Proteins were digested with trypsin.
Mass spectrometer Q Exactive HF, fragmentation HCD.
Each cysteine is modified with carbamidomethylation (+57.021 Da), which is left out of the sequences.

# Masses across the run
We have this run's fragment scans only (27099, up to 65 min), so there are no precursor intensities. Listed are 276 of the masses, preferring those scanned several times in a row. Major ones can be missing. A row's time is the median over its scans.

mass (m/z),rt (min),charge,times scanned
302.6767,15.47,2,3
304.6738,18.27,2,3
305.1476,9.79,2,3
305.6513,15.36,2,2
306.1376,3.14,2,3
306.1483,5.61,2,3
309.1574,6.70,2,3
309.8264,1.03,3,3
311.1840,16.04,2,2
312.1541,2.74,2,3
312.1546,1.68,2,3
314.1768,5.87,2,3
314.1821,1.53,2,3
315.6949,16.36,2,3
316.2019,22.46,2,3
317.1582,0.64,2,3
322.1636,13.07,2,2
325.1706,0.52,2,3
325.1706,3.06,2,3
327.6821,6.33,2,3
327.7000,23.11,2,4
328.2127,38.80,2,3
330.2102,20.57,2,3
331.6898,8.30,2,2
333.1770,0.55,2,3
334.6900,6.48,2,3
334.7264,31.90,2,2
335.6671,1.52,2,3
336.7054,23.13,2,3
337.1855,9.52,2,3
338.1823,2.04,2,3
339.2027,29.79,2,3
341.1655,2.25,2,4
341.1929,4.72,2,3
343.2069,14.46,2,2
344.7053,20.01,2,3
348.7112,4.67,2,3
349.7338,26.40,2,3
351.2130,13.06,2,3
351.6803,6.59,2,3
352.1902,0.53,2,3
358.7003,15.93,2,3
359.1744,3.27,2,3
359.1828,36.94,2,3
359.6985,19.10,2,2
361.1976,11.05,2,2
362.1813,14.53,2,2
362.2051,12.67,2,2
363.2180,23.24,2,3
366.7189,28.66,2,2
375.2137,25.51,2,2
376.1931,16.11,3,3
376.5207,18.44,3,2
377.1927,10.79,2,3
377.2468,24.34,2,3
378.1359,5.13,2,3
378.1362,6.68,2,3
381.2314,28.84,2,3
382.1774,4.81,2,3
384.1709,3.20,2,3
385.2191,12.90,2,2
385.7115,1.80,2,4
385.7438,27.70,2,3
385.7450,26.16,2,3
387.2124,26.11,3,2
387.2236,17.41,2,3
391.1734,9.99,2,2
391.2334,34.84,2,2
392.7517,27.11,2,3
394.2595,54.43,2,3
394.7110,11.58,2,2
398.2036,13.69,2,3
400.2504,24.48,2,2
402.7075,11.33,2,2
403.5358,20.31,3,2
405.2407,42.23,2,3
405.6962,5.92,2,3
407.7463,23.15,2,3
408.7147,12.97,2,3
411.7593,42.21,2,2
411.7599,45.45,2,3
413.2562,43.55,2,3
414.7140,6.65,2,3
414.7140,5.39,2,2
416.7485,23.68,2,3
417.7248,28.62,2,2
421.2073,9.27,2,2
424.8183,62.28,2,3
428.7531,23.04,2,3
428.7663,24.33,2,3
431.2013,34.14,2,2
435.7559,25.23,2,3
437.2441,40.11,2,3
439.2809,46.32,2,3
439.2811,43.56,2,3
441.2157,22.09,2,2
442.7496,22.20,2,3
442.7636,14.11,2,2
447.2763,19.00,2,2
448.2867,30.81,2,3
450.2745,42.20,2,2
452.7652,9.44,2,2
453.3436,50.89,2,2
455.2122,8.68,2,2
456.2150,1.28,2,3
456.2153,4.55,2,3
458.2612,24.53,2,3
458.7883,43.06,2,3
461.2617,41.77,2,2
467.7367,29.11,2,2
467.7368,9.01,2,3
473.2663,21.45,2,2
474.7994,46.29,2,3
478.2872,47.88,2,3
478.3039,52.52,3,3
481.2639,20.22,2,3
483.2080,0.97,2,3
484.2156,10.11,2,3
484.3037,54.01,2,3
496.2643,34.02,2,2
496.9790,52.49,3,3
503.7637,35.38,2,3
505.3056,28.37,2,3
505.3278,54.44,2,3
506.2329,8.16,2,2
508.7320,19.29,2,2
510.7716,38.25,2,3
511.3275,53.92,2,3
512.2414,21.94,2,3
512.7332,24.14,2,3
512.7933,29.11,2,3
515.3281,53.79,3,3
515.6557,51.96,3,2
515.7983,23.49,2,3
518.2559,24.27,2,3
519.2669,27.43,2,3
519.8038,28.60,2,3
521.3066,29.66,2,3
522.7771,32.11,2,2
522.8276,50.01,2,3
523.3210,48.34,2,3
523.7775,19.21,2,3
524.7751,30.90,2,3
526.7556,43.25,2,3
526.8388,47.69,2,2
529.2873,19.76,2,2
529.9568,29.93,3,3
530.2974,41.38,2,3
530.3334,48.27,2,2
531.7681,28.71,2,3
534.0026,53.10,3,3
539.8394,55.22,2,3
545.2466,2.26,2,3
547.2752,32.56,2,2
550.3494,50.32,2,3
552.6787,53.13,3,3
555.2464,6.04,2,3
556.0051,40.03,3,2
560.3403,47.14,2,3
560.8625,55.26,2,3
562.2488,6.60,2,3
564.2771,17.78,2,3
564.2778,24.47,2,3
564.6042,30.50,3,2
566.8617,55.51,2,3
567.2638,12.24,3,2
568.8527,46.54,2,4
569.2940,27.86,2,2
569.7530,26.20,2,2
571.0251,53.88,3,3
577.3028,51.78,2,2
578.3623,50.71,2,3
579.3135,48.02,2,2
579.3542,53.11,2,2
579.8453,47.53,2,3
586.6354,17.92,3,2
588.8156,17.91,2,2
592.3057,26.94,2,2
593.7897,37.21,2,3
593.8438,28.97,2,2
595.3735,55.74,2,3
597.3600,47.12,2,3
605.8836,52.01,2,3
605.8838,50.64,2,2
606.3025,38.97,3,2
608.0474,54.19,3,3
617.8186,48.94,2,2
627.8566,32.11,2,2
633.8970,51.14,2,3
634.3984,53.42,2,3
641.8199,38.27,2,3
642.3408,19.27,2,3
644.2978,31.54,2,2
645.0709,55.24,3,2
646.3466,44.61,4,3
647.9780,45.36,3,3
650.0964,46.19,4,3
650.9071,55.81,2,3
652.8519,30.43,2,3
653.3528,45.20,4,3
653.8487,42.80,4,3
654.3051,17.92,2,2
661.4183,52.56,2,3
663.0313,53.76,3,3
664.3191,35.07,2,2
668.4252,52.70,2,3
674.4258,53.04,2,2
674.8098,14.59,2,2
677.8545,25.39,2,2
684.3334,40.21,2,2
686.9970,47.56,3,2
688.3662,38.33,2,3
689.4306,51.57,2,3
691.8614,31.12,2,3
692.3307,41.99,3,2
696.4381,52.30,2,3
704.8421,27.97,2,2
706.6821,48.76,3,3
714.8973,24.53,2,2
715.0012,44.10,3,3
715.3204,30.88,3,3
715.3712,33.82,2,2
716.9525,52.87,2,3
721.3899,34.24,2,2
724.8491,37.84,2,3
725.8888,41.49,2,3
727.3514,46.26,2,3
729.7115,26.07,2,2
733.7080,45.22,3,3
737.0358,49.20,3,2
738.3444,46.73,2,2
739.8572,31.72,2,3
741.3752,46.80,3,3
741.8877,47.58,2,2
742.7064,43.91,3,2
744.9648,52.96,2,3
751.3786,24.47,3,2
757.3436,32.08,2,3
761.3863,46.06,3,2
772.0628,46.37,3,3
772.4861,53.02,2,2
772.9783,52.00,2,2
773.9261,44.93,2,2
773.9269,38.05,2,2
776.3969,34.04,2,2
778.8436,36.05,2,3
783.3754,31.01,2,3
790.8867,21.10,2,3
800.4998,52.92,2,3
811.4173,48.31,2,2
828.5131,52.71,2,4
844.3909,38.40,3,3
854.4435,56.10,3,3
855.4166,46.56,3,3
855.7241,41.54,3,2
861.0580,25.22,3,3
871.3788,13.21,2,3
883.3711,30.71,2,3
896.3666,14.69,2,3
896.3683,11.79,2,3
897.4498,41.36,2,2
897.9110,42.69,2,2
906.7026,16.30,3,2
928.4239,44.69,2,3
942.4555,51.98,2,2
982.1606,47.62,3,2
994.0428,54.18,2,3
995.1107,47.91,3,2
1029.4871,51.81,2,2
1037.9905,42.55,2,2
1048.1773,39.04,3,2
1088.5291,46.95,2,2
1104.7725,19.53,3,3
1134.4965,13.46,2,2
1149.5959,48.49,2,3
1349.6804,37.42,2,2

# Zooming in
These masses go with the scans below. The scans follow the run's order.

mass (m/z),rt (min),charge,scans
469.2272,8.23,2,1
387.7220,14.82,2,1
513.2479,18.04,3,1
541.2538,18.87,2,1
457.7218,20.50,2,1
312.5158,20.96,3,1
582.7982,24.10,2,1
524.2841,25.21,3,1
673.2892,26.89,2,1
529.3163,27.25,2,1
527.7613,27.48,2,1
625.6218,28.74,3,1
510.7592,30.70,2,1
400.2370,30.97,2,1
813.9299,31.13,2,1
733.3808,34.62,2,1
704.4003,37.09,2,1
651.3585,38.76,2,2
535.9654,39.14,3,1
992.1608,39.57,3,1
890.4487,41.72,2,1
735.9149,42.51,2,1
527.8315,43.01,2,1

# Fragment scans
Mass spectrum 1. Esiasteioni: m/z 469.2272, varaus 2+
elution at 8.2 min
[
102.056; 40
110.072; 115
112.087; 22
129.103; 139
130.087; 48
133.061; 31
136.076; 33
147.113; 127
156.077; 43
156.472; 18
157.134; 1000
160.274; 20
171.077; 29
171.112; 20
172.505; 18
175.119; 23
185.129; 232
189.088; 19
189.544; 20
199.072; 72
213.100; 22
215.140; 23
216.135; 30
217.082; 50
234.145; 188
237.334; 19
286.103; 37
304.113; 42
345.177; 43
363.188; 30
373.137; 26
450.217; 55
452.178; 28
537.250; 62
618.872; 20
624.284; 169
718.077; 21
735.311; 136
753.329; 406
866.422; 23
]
Ranking:
1. AIESSSESK (confidence 99%)
Labelled peaks: Imm-E 102.06 | y1-18 129.10 | y1-17 130.09 | y1 147.11 | a2 157.13 | b2 185.13 | internal-ES-28 189.09 | internal-ES-18 199.07 | y2-18 216.14 | internal-ES 217.08 | y2 234.15 | internal-ESS-18 286.10 | internal-ESS 304.11 | y3-18 345.18 | y3 363.19 | y4 450.22 | y5 537.25 | y6 624.28 | y7-18 735.31 | y7 753.33 | y8 866.42

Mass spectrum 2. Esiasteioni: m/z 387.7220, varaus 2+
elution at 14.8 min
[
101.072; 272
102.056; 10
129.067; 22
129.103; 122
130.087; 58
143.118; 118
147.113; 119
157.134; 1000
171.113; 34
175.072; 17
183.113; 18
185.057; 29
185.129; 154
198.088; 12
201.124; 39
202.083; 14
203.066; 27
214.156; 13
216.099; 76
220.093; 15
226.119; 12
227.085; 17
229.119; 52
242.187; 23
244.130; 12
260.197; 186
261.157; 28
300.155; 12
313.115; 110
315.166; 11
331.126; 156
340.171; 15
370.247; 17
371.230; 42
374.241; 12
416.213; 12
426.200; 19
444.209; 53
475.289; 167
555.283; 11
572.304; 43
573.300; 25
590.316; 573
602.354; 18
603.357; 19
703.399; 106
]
Ranking:
1. ALDTLNK (confidence 99%)
Labelled peaks: y1-18 129.10 | y1-17 130.09 | y1 147.11 | a2 157.13 | b2 185.13 | internal-LD-28 201.12 | internal-LD 229.12 | y2-17 244.13 | y2 261.16 | b3 300.16 | y3 374.24 | internal-DTLN 444.21 | y4 475.29 | y5-18 572.30 | y5 590.32 | y6 703.40

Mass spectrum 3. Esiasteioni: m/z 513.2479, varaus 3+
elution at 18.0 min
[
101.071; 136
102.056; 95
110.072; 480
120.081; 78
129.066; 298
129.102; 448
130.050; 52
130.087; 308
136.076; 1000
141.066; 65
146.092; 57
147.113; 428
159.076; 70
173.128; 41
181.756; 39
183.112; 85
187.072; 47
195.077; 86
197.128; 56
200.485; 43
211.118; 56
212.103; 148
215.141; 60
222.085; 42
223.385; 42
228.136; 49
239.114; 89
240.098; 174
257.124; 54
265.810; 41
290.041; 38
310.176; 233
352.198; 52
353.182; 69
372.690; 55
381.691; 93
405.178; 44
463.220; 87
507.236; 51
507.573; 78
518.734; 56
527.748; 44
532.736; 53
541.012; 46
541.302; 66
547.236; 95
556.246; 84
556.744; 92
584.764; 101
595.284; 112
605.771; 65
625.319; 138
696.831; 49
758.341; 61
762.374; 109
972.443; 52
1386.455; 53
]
Ranking:
1. QQLNEYHSEVYK (confidence 99%)
Labelled peaks: a1 101.07 | Imm-E 102.06 | Imm-H 110.07 | y1-18 129.10 | y1-17 130.09 | Imm-Y 136.08 | y1 147.11 | internal-LN 228.14 | b2-18 239.11 | b2-17 240.10 | b2 257.12 | y2 310.18 | b3-18 352.20 | b3-17 353.18 | y6-18^2 372.69 | y6^2 381.69 | y7^2 463.22 | p-18^3 507.24 | p-17^3 507.57 | y8-18^2 518.73 | y8^2 527.75 | b9-18^2 556.25 | b9-17^2 556.74 | y9^2 584.76 | b5-18 595.28 | b10-18^2 605.77 | y5 625.32 | y11-17^2 696.83 | b6-18 758.34 | y6 762.37

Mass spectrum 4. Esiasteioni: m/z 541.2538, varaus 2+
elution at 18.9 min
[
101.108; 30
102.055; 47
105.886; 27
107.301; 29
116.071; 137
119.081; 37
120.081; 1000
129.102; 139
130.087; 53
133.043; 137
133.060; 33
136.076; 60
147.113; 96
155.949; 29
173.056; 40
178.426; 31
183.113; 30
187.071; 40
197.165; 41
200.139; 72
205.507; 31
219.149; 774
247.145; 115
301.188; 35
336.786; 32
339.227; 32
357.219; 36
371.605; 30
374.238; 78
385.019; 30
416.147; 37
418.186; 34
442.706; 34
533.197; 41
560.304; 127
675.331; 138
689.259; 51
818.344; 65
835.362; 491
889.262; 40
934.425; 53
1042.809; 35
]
Ranking:
1. FVCDGENIK (confidence 99%)
Labelled peaks: Imm-K 101.11 | Imm-E 102.06 | Imm-F 120.08 | y1-18 129.10 | y1-17 130.09 | Imm-C(cam) 133.04 | y1 147.11 | internal-DG 173.06 | internal-GE 187.07 | a2 219.15 | b2 247.15 | y3 374.24 | y7^2 418.19 | y5 560.30 | y6 675.33 | y7-17 818.34 | y7 835.36 | y8 934.43

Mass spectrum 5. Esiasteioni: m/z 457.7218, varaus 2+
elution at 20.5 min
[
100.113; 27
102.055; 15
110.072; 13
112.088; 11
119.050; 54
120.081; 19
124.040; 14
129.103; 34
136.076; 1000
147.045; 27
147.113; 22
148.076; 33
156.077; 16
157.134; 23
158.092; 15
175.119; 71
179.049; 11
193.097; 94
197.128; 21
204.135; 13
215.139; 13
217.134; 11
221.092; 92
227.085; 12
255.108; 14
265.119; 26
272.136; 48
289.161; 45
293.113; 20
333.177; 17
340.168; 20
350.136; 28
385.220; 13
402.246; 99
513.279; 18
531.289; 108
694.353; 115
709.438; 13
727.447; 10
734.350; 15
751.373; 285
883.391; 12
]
Ranking:
1. YGYEINR (confidence 99%)
Labelled peaks: Imm-E 102.06 | Imm-R-17 112.09 | Imm-Y 136.08 | y1-17 158.09 | y1 175.12 | a2 193.10 | b2 221.09 | internal-YE-28 265.12 | y2-17 272.14 | y2 289.16 | internal-YE 293.11 | internal-GYE 350.14 | y3-17 385.22 | y3 402.25 | y4-18 513.28 | y4 531.29 | y5 694.35 | y6-17 734.35 | y6 751.37

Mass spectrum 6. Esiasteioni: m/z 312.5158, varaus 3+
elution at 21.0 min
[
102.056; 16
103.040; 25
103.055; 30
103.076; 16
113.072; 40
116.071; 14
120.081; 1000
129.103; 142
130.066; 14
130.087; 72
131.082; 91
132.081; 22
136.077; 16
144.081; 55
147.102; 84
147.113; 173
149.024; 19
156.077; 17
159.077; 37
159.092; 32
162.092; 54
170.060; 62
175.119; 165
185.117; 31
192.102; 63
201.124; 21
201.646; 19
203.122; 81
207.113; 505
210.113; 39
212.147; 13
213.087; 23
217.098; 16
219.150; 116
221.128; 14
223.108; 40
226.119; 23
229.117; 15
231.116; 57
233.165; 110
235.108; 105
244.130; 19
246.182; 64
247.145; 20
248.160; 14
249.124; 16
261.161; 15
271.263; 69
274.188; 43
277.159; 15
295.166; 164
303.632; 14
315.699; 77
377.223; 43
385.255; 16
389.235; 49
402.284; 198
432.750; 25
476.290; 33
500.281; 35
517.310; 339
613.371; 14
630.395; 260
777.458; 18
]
Ranking:
1. ASFIDKVR (confidence 99%)
Labelled peaks: Imm-F 120.08 | a2 131.08 | b2 159.08 | y1 175.12 | internal-ID-28 201.12 | y3^2 201.65 | internal-SF-28 207.11 | internal-SF-18 217.10 | internal-ID 229.12 | internal-FI-28 233.17 | internal-SF 235.11 | internal-DK 244.13 | internal-FI 261.16 | y2 274.19 | y5^2 315.70 | y3-17 385.26 | y6^2 389.24 | y3 402.28 | y7^2 432.75 | y4-17 500.28 | y4 517.31 | y5-17 613.37 | y5 630.40 | y6 777.46

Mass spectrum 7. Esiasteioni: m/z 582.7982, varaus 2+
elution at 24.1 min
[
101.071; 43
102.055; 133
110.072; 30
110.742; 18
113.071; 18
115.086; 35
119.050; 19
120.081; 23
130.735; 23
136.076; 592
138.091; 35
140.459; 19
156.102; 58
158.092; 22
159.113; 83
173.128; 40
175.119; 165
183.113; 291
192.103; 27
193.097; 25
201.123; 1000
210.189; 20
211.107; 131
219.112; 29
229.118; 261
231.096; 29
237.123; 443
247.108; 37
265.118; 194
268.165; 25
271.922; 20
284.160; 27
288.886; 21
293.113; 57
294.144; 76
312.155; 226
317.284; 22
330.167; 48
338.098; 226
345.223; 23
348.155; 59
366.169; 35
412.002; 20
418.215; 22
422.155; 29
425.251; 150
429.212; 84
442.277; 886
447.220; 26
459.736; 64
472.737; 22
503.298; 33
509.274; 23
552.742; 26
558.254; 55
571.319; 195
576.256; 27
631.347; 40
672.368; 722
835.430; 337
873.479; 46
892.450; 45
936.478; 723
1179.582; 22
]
Ranking:
1. EVTYTEPGLR (confidence 99%)
Labelled peaks: a1 102.06 | Imm-Y 136.08 | y1-17 158.09 | y1 175.12 | a2 201.12 | b2-18 211.11 | b2 229.12 | internal-TE 231.10 | internal-TY-28 237.12 | internal-TY-18 247.11 | internal-TY 265.12 | internal-PGL 268.17 | b3-18 312.16 | b3 330.17 | y3 345.22 | internal-TYT-18 348.16 | internal-TYT 366.17 | y7^2 418.22 | y4-17 425.25 | y4 442.28 | y8-18^2 459.74 | y9-18^2 509.27 | y5 571.32 | y6 672.37 | y7 835.43 | y8 936.48

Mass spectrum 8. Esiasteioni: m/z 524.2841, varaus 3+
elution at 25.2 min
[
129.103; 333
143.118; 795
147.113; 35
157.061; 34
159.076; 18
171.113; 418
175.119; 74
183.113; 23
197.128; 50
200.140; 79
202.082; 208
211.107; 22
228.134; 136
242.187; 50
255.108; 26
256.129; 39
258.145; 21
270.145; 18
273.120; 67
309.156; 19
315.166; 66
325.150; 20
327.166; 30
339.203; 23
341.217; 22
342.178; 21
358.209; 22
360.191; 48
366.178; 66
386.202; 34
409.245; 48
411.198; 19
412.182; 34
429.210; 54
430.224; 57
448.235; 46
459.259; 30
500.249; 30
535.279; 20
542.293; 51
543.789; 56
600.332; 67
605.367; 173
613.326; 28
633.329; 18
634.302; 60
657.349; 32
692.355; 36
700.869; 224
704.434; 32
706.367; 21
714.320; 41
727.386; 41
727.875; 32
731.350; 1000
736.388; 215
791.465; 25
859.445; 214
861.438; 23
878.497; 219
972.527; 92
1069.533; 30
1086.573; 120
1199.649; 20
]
Ranking:
1. VASNLNLKPGECLR (confidence 99%)
Labelled peaks: a2 143.12 | internal-AS 159.08 | b2 171.11 | y1 175.12 | internal-NL-28 200.14 | internal-SN 202.08 | internal-NL 228.13 | internal-LK 242.19 | internal-ASN-18 255.11 | b3 258.15 | internal-ASN 273.12 | internal-SNL 315.17 | internal-LNL 341.22 | internal-NLN 342.18 | y6^2 366.18 | internal-ASNL 386.20 | internal-SNLN 429.21 | y7^2 430.22 | y3 448.24 | y9-17^2 535.28 | y9^2 543.79 | y10^2 600.33 | y5 634.30 | y11^2 657.35 | y12-17^2 692.36 | y12^2 700.87 | y6-17 714.32 | y13-18^2 727.39 | y13-17^2 727.88 | y6 731.35 | y13^2 736.39 | y7 859.45 | y8 972.53 | y9 1086.57 | y10 1199.65

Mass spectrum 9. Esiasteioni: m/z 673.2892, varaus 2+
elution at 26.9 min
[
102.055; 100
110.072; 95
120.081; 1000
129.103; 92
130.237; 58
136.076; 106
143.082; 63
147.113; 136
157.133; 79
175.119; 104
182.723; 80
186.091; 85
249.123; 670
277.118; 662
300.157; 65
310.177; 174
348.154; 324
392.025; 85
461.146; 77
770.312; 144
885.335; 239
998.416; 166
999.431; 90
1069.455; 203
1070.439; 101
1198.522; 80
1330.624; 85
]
Ranking:
1. FEALDCGQDYK (confidence 99%)
Labelled peaks: Imm-E 102.06 | Imm-F 120.08 | y1-18 129.10 | Imm-Y 136.08 | y1 147.11 | a2 249.12 | b2 277.12 | internal-ALD 300.16 | y2 310.18 | b3 348.15 | internal-DCGQ 461.15 | y6 770.31 | y7 885.34 | y8 998.42 | y9 1069.46 | y10 1198.52

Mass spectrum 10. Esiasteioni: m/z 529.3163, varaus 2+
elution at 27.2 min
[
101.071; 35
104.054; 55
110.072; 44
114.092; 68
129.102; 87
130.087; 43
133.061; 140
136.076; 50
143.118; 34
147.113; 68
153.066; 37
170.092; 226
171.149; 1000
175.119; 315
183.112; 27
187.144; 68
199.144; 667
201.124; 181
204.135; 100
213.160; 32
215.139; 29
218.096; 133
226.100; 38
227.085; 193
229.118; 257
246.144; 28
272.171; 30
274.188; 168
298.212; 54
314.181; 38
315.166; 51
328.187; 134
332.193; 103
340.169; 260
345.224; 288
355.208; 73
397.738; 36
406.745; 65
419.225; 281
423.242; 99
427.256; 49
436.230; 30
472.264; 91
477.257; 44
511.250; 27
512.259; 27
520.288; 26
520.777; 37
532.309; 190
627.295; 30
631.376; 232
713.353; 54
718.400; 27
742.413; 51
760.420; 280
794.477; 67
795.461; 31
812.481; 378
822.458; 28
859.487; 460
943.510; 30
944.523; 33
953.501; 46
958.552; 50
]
Ranking:
1. VVVEVLSQGK (confidence 99%)
Labelled peaks: Imm-Q 101.07 | y1-18 129.10 | y1-17 130.09 | y1 147.11 | a2 171.15 | internal-LS-18 183.11 | b2 199.14 | internal-LS 201.12 | y2 204.14 | internal-VL 213.16 | internal-VE 229.12 | b3 298.21 | y3-18 314.18 | y3-17 315.17 | internal-VVE 328.19 | y3 332.19 | y4 419.23 | b4 427.26 | y5 532.31 | y6 631.38 | y7-18 742.41 | y7 760.42 | y8 859.49 | y9 958.55

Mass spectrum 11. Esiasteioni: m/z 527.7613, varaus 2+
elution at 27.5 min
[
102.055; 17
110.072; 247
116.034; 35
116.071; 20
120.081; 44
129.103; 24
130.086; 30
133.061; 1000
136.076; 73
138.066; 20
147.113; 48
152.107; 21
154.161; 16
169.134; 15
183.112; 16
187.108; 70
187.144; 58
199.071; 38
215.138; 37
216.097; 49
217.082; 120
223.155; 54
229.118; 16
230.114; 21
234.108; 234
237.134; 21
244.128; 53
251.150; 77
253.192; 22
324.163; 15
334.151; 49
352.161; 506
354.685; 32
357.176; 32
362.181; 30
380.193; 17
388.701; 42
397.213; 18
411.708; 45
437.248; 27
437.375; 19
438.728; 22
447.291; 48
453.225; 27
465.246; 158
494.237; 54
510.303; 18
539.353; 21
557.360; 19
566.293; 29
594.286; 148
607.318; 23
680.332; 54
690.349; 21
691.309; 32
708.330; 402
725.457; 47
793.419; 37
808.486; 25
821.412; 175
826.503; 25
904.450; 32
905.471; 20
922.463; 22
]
Ranking:
1. DVHIENLTN (confidence 99%)
Labelled peaks: Imm-E 102.06 | Imm-H 110.07 | y1-17 116.03 | y1 133.06 | a2 187.11 | internal-LT-28 187.14 | internal-LT 215.14 | y2-18 216.10 | y2-17 217.08 | internal-HI-28 223.16 | y2 234.11 | internal-VH 237.13 | internal-HI 251.15 | a3 324.16 | b3-18 334.15 | b3 352.16 | internal-IEN 357.18 | internal-HIE-18 362.18 | internal-HIE 380.19 | y7-18^2 411.71 | a4 437.25 | b8-17^2 453.23 | b4 465.25 | internal-HIEN 494.24 | a5 566.29 | b5 594.29 | a6 680.33 | b6-17 691.31 | b6 708.33 | a7 793.42 | b7 821.41 | b8-18 904.45 | b8 922.46

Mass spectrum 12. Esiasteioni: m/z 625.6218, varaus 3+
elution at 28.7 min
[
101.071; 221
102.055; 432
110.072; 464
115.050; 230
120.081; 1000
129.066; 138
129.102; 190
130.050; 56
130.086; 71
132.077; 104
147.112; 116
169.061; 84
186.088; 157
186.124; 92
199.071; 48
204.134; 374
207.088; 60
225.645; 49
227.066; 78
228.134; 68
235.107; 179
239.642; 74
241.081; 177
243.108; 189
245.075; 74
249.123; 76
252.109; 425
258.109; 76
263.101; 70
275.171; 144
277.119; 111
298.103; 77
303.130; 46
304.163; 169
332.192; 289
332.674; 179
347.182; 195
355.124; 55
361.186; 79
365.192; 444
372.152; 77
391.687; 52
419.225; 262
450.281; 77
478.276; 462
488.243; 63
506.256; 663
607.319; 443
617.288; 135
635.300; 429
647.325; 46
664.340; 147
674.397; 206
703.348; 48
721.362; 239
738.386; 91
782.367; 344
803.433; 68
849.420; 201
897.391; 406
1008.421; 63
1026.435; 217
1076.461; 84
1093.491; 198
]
Ranking:
1. HNLLEGGQEDFESSGAGK (confidence 99%)
Labelled peaks: Imm-Q 101.07 | Imm-E 102.06 | Imm-H 110.07 | internal-GG 115.05 | Imm-F 120.08 | internal-GA 129.07 | y1-18 129.10 | y1-17 130.09 | y1 147.11 | internal-GQ 186.09 | y2-18 186.12 | y2 204.13 | internal-ED-18 227.07 | internal-NL 228.13 | internal-DF-28 235.11 | b4^2 239.64 | internal-GGQ 243.11 | internal-ED 245.08 | internal-FE-28 249.12 | b2 252.11 | internal-QE 258.11 | internal-DF 263.10 | y3 275.17 | internal-FE 277.12 | internal-SSGA 303.13 | b5^2 304.16 | y4 332.19 | b6^2 332.67 | b3-18 347.18 | b7^2 361.19 | b3 365.19 | internal-EGGQ 372.15 | y8^2 391.69 | y5 419.23 | a4 450.28 | b4 478.28 | y6-18 488.24 | y6 506.26 | b5 607.32 | y7-18 617.29 | y7 635.30 | b6 664.34 | b7-18 703.35 | b7 721.36 | y8 782.37 | b8 849.42 | y9 897.39 | y10-18 1008.42 | y10 1026.44 | b10-17 1076.46 | b10 1093.49

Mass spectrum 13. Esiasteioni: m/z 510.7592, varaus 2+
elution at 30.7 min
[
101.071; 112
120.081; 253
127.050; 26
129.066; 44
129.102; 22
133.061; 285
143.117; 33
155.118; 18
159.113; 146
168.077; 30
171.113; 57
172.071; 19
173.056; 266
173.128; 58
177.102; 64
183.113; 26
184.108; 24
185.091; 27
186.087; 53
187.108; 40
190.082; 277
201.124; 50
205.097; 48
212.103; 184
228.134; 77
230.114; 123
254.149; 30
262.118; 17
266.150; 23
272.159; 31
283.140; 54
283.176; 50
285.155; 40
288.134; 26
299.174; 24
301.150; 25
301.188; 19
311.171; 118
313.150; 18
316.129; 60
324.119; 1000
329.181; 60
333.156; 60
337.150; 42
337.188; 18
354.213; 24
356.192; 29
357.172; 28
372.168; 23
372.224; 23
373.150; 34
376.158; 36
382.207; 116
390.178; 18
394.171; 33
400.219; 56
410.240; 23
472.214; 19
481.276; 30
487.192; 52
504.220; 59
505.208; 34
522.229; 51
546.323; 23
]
Ranking:
1. GATVAVQGFGN (confidence 99%)
Labelled peaks: a2 101.07 | Imm-F 120.08 | b2 129.07 | y1 133.06 | internal-VA-28 143.12 | internal-VA 171.11 | y2-18 172.07 | y2-17 173.06 | internal-TV-28 173.13 | internal-GF-28 177.10 | internal-TV-18 183.11 | internal-QG 186.09 | y2 190.08 | internal-TV 201.12 | internal-GF 205.10 | b3-18 212.10 | internal-VQ 228.13 | b3 230.11 | internal-ATV-18 254.15 | internal-GFG 262.12 | internal-ATV 272.16 | internal-VQG 285.16 | internal-AVQ 299.17 | a4 301.19 | b4-18 311.17 | b4 329.18 | internal-QGF 333.16 | y3 337.15 | internal-AVQG 356.19 | a5 372.22 | y4-18 376.16 | b5-18 382.21 | internal-QGFG 390.18 | y4 394.17 | b5 400.22 | b6-18 481.28 | y5-17 505.21 | y5 522.23

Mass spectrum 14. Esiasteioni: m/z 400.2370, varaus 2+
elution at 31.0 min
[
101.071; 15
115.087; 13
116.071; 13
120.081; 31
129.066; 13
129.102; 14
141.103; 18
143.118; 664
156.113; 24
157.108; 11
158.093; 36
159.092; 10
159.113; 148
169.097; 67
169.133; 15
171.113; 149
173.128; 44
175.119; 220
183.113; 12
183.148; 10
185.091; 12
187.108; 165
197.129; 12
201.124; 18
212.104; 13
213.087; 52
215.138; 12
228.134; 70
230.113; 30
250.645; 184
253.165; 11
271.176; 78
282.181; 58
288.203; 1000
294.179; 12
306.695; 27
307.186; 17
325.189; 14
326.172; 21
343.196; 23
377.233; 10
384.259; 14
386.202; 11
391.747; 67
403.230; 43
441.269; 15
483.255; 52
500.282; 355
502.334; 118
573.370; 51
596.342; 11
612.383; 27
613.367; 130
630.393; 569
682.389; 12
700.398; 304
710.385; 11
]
Ranking:
1. VSLPDIR (confidence 99%)
Labelled peaks: y1-18 157.11 | y1-17 158.09 | a2 159.11 | b2-18 169.10 | internal-SL-28 173.13 | y1 175.12 | internal-SL-18 183.11 | internal-PD-28 185.09 | b2 187.11 | internal-SL 201.12 | internal-PD 213.09 | y4^2 250.65 | y2-17 271.18 | b3-18 282.18 | y2 288.20 | y5^2 307.19 | internal-LPD 326.17 | y3-17 386.20 | y3 403.23 | y4-17 483.26 | y4 500.28 | y5-17 596.34 | y5 613.37 | y6-18 682.39 | y6 700.40

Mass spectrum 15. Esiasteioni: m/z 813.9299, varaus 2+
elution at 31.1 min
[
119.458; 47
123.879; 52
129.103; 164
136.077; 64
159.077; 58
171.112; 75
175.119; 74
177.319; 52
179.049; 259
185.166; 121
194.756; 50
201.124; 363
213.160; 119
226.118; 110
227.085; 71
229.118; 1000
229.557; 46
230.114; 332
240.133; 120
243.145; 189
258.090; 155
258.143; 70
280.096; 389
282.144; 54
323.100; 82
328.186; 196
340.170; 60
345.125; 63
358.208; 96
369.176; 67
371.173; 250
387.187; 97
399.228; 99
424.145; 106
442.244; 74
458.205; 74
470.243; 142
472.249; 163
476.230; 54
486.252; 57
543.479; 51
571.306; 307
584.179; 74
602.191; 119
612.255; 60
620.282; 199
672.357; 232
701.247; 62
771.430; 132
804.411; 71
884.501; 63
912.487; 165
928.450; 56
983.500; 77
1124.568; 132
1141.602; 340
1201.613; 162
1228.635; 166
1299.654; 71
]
Ranking:
1. VEVASPCLVTVNKPN (confidence 99%)
Labelled peaks: internal-AS 159.08 | internal-VA 171.11 | internal-LV-28 185.17 | a2 201.12 | internal-LV 213.16 | b2 229.12 | y2 230.11 | internal-VAS-18 240.13 | internal-NK 243.15 | internal-PC 258.09 | internal-VAS 258.14 | b3 328.19 | internal-SPC 345.13 | y3 358.21 | internal-PCL 371.17 | internal-EVAS 387.19 | b4 399.23 | internal-SPCL 458.21 | internal-PCLV 470.24 | y4 472.25 | b5 486.25 | y10^2 571.31 | y6 672.36 | y7 771.43 | y10-17 1124.57 | y10 1141.60 | y11 1228.64 | y12 1299.65

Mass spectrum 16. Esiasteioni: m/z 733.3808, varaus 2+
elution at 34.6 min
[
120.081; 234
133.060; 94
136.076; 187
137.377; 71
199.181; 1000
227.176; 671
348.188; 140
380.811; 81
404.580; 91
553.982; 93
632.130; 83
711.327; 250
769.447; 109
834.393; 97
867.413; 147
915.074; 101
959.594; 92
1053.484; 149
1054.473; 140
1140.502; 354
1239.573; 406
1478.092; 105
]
Ranking:
1. IIVSGEGVFTDGSGK (confidence 90%)
Labelled peaks: Imm-F 120.08 | a2 199.18 | b2 227.18 | y4 348.19 | y7 711.33 | y9 867.41 | y11 1053.48 | y12 1140.50 | y13 1239.57

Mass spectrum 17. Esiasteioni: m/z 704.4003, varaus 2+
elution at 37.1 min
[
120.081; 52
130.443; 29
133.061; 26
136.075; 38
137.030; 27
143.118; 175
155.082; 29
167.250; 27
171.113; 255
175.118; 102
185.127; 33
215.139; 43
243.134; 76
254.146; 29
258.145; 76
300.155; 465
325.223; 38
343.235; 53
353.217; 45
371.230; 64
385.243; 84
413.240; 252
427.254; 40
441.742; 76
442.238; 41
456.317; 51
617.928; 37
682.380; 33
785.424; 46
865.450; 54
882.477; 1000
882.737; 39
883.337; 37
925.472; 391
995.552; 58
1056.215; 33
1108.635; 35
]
Ranking:
1. AVELIPGGVNSPVR (confidence 90%)
Labelled peaks: a2 143.12 | internal-PG 155.08 | b2 171.11 | y1 175.12 | internal-EL-28 215.14 | internal-EL 243.13 | b3 300.16 | a4 385.24 | b4 413.24 | y9^2 441.74 | y8 785.42 | y9-17 865.45 | y9 882.48 | y10 995.55 | y11 1108.64

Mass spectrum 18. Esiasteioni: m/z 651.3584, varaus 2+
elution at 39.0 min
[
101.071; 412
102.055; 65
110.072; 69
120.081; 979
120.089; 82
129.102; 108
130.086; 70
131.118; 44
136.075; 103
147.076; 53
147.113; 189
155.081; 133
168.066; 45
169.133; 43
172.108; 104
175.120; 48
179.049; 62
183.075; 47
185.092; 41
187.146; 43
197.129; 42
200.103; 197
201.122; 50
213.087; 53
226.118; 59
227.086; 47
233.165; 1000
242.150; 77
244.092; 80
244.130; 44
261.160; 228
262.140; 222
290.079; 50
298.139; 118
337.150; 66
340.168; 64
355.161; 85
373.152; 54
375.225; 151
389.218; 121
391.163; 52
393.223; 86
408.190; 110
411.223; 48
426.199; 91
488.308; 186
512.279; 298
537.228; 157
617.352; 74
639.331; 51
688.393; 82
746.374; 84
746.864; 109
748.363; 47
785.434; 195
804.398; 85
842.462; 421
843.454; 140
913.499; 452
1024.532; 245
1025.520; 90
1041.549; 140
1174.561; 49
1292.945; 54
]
Ranking:
1. FIQAGPAEILDK (confidence 99%)
Labelled peaks: Imm-Q 101.07 | Imm-E 102.06 | Imm-F 120.08 | y1-18 129.10 | y1-17 130.09 | y1 147.11 | internal-GP 155.08 | internal-QA-28 172.11 | internal-QA 200.10 | internal-AGP 226.12 | a2 233.17 | internal-IQ 242.15 | y2-18 244.13 | b2 261.16 | y2 262.14 | internal-PAE 298.14 | internal-GPAE 355.16 | y3 375.23 | b3 389.22 | y7^2 393.22 | internal-PAEI 411.22 | y4 488.31 | y10-18^2 512.28 | y5 617.35 | internal-PAEILD 639.33 | y6 688.39 | y7 785.43 | y8 842.46 | y9 913.50 | y10-17 1024.53 | y10 1041.55

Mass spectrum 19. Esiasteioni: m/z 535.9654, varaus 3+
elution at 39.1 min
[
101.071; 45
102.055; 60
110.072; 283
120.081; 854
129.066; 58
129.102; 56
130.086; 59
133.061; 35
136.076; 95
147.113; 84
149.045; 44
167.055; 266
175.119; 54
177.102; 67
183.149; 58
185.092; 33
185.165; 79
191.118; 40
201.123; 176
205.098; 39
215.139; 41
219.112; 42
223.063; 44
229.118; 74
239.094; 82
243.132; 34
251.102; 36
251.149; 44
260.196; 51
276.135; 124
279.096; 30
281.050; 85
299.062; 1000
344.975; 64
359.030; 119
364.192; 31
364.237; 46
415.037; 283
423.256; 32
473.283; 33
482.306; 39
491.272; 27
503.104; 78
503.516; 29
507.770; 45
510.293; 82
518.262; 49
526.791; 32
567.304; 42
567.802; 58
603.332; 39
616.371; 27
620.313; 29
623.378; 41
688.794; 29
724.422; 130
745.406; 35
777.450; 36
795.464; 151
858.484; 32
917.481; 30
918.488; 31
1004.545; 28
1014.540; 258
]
Ranking:
1. VELIHPIAMEQGLR (confidence 40%)
Labelled peaks: Imm-Q 101.07 | Imm-E 102.06 | Imm-H 110.07 | y1 175.12 | a2 201.12 | b2 229.12 | y4 473.28 | y9^2 507.77 | b10^2 567.30 | b10^2 isotope 567.80 | y8 917.48 | y8 isotope 918.49 | b9 1004.55 | y9 1014.54

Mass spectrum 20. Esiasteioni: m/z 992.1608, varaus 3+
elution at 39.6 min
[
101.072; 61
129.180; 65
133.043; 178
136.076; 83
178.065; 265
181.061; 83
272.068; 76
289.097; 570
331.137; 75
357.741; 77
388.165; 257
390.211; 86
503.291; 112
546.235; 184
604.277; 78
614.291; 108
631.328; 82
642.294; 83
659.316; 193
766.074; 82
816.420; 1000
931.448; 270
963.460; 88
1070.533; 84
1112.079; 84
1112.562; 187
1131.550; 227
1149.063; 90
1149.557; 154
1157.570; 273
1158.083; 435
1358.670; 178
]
Ranking: no confident match

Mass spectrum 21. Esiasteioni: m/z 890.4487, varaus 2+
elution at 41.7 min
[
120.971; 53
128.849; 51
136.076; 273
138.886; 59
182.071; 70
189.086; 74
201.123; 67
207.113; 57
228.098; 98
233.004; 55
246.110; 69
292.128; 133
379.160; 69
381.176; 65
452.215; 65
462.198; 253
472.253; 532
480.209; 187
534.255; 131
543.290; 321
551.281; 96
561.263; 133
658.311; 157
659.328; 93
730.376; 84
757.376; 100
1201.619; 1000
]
Ranking:
1. TSGYAVPTFVVDAPGGGGK (confidence 90%)
Labelled peaks: Imm-Y 136.08 | b2 189.09 | b3-18 228.10 | b3 246.11 | internal-GYA 292.13 | internal-SGYA 379.16 | a5 452.22 | b5-18 462.20 | y6 472.25 | b5 480.21 | y7 543.29 | b6-18 561.26 | y8 658.31 | y9 757.38 | y13 1201.62

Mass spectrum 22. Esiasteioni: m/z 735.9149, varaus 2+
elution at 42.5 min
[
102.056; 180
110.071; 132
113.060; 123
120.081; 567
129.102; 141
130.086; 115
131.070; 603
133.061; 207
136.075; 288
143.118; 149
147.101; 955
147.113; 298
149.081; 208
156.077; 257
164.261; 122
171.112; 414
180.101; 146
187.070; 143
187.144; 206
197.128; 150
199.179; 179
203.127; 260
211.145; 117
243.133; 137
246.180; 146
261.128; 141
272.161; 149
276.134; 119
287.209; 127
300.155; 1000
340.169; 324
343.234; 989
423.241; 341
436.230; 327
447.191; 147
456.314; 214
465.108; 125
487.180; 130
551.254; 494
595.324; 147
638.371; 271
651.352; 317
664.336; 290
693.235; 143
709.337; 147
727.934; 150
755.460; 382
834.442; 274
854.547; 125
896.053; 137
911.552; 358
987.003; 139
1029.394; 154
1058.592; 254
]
Ranking:
1. IGEIM[+15.9949]GVAVEIPVK (confidence 99%)
Labelled peaks: Imm-E 102.06 | y1-18 129.10 | y1-17 130.09 | a2 143.12 | y1 147.11 | b2 171.11 | y2 246.18 | a3 272.16 | b3 300.16 | y3 343.23 | internal-GEIM[+15.9949] 447.19 | y4 456.31 | y7 755.46 | y8 854.55 | y9 911.55 | y10 1058.59

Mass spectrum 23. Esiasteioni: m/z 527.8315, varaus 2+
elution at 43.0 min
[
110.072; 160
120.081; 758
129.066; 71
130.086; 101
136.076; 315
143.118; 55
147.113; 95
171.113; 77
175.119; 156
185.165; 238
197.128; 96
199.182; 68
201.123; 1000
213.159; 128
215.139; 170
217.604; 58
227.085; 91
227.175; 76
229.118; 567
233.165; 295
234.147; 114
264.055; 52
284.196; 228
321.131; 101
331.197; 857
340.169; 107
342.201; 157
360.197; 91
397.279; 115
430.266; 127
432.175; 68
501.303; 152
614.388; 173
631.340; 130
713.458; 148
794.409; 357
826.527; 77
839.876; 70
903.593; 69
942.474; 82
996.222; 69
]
Ranking:
1. DILVLAVPSK (confidence 99%)
Labelled peaks: y1-17 130.09 | internal-AV-28 143.12 | y1 147.11 | internal-AV 171.11 | internal-LV-28 185.17 | internal-VP 197.13 | internal-IL-28 199.18 | a2 201.12 | internal-LV 213.16 | internal-IL 227.18 | b2 229.12 | y2 234.15 | internal-VLA 284.20 | y3 331.20 | b3 342.20 | internal-LVLA 397.28 | y4 430.27 | y5 501.30 | y6 614.39 | y7 713.46

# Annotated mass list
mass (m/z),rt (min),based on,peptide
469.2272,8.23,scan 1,AIESSSESK
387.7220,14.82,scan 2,ALDTLNK
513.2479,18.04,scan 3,QQLNEYHSEVYK
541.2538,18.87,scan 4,FVCDGENIK
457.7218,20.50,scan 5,YGYEINR
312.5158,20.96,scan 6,ASFIDKVR
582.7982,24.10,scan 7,EVTYTEPGLR
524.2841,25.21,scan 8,VASNLNLKPGECLR
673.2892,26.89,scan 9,FEALDCGQDYK
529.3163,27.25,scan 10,VVVEVLSQGK
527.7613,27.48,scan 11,DVHIENLTN
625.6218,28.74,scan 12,HNLLEGGQEDFESSGAGK
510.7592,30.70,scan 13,GATVAVQGFGN
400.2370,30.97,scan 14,VSLPDIR
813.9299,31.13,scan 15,VEVASPCLVTVNKPN
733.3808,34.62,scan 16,IIVSGEGVFTDGSGK
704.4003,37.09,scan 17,AVELIPGGVNSPVR
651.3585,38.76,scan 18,FIQAGPAEILDK
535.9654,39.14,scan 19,VELIHPIAMEQGLR (only a guess)
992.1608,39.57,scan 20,unknown
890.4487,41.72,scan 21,TSGYAVPTFVVDAPGGGGK
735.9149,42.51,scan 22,IGEIM[+15.9949]GVAVEIPVK
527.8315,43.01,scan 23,DILVLAVPSK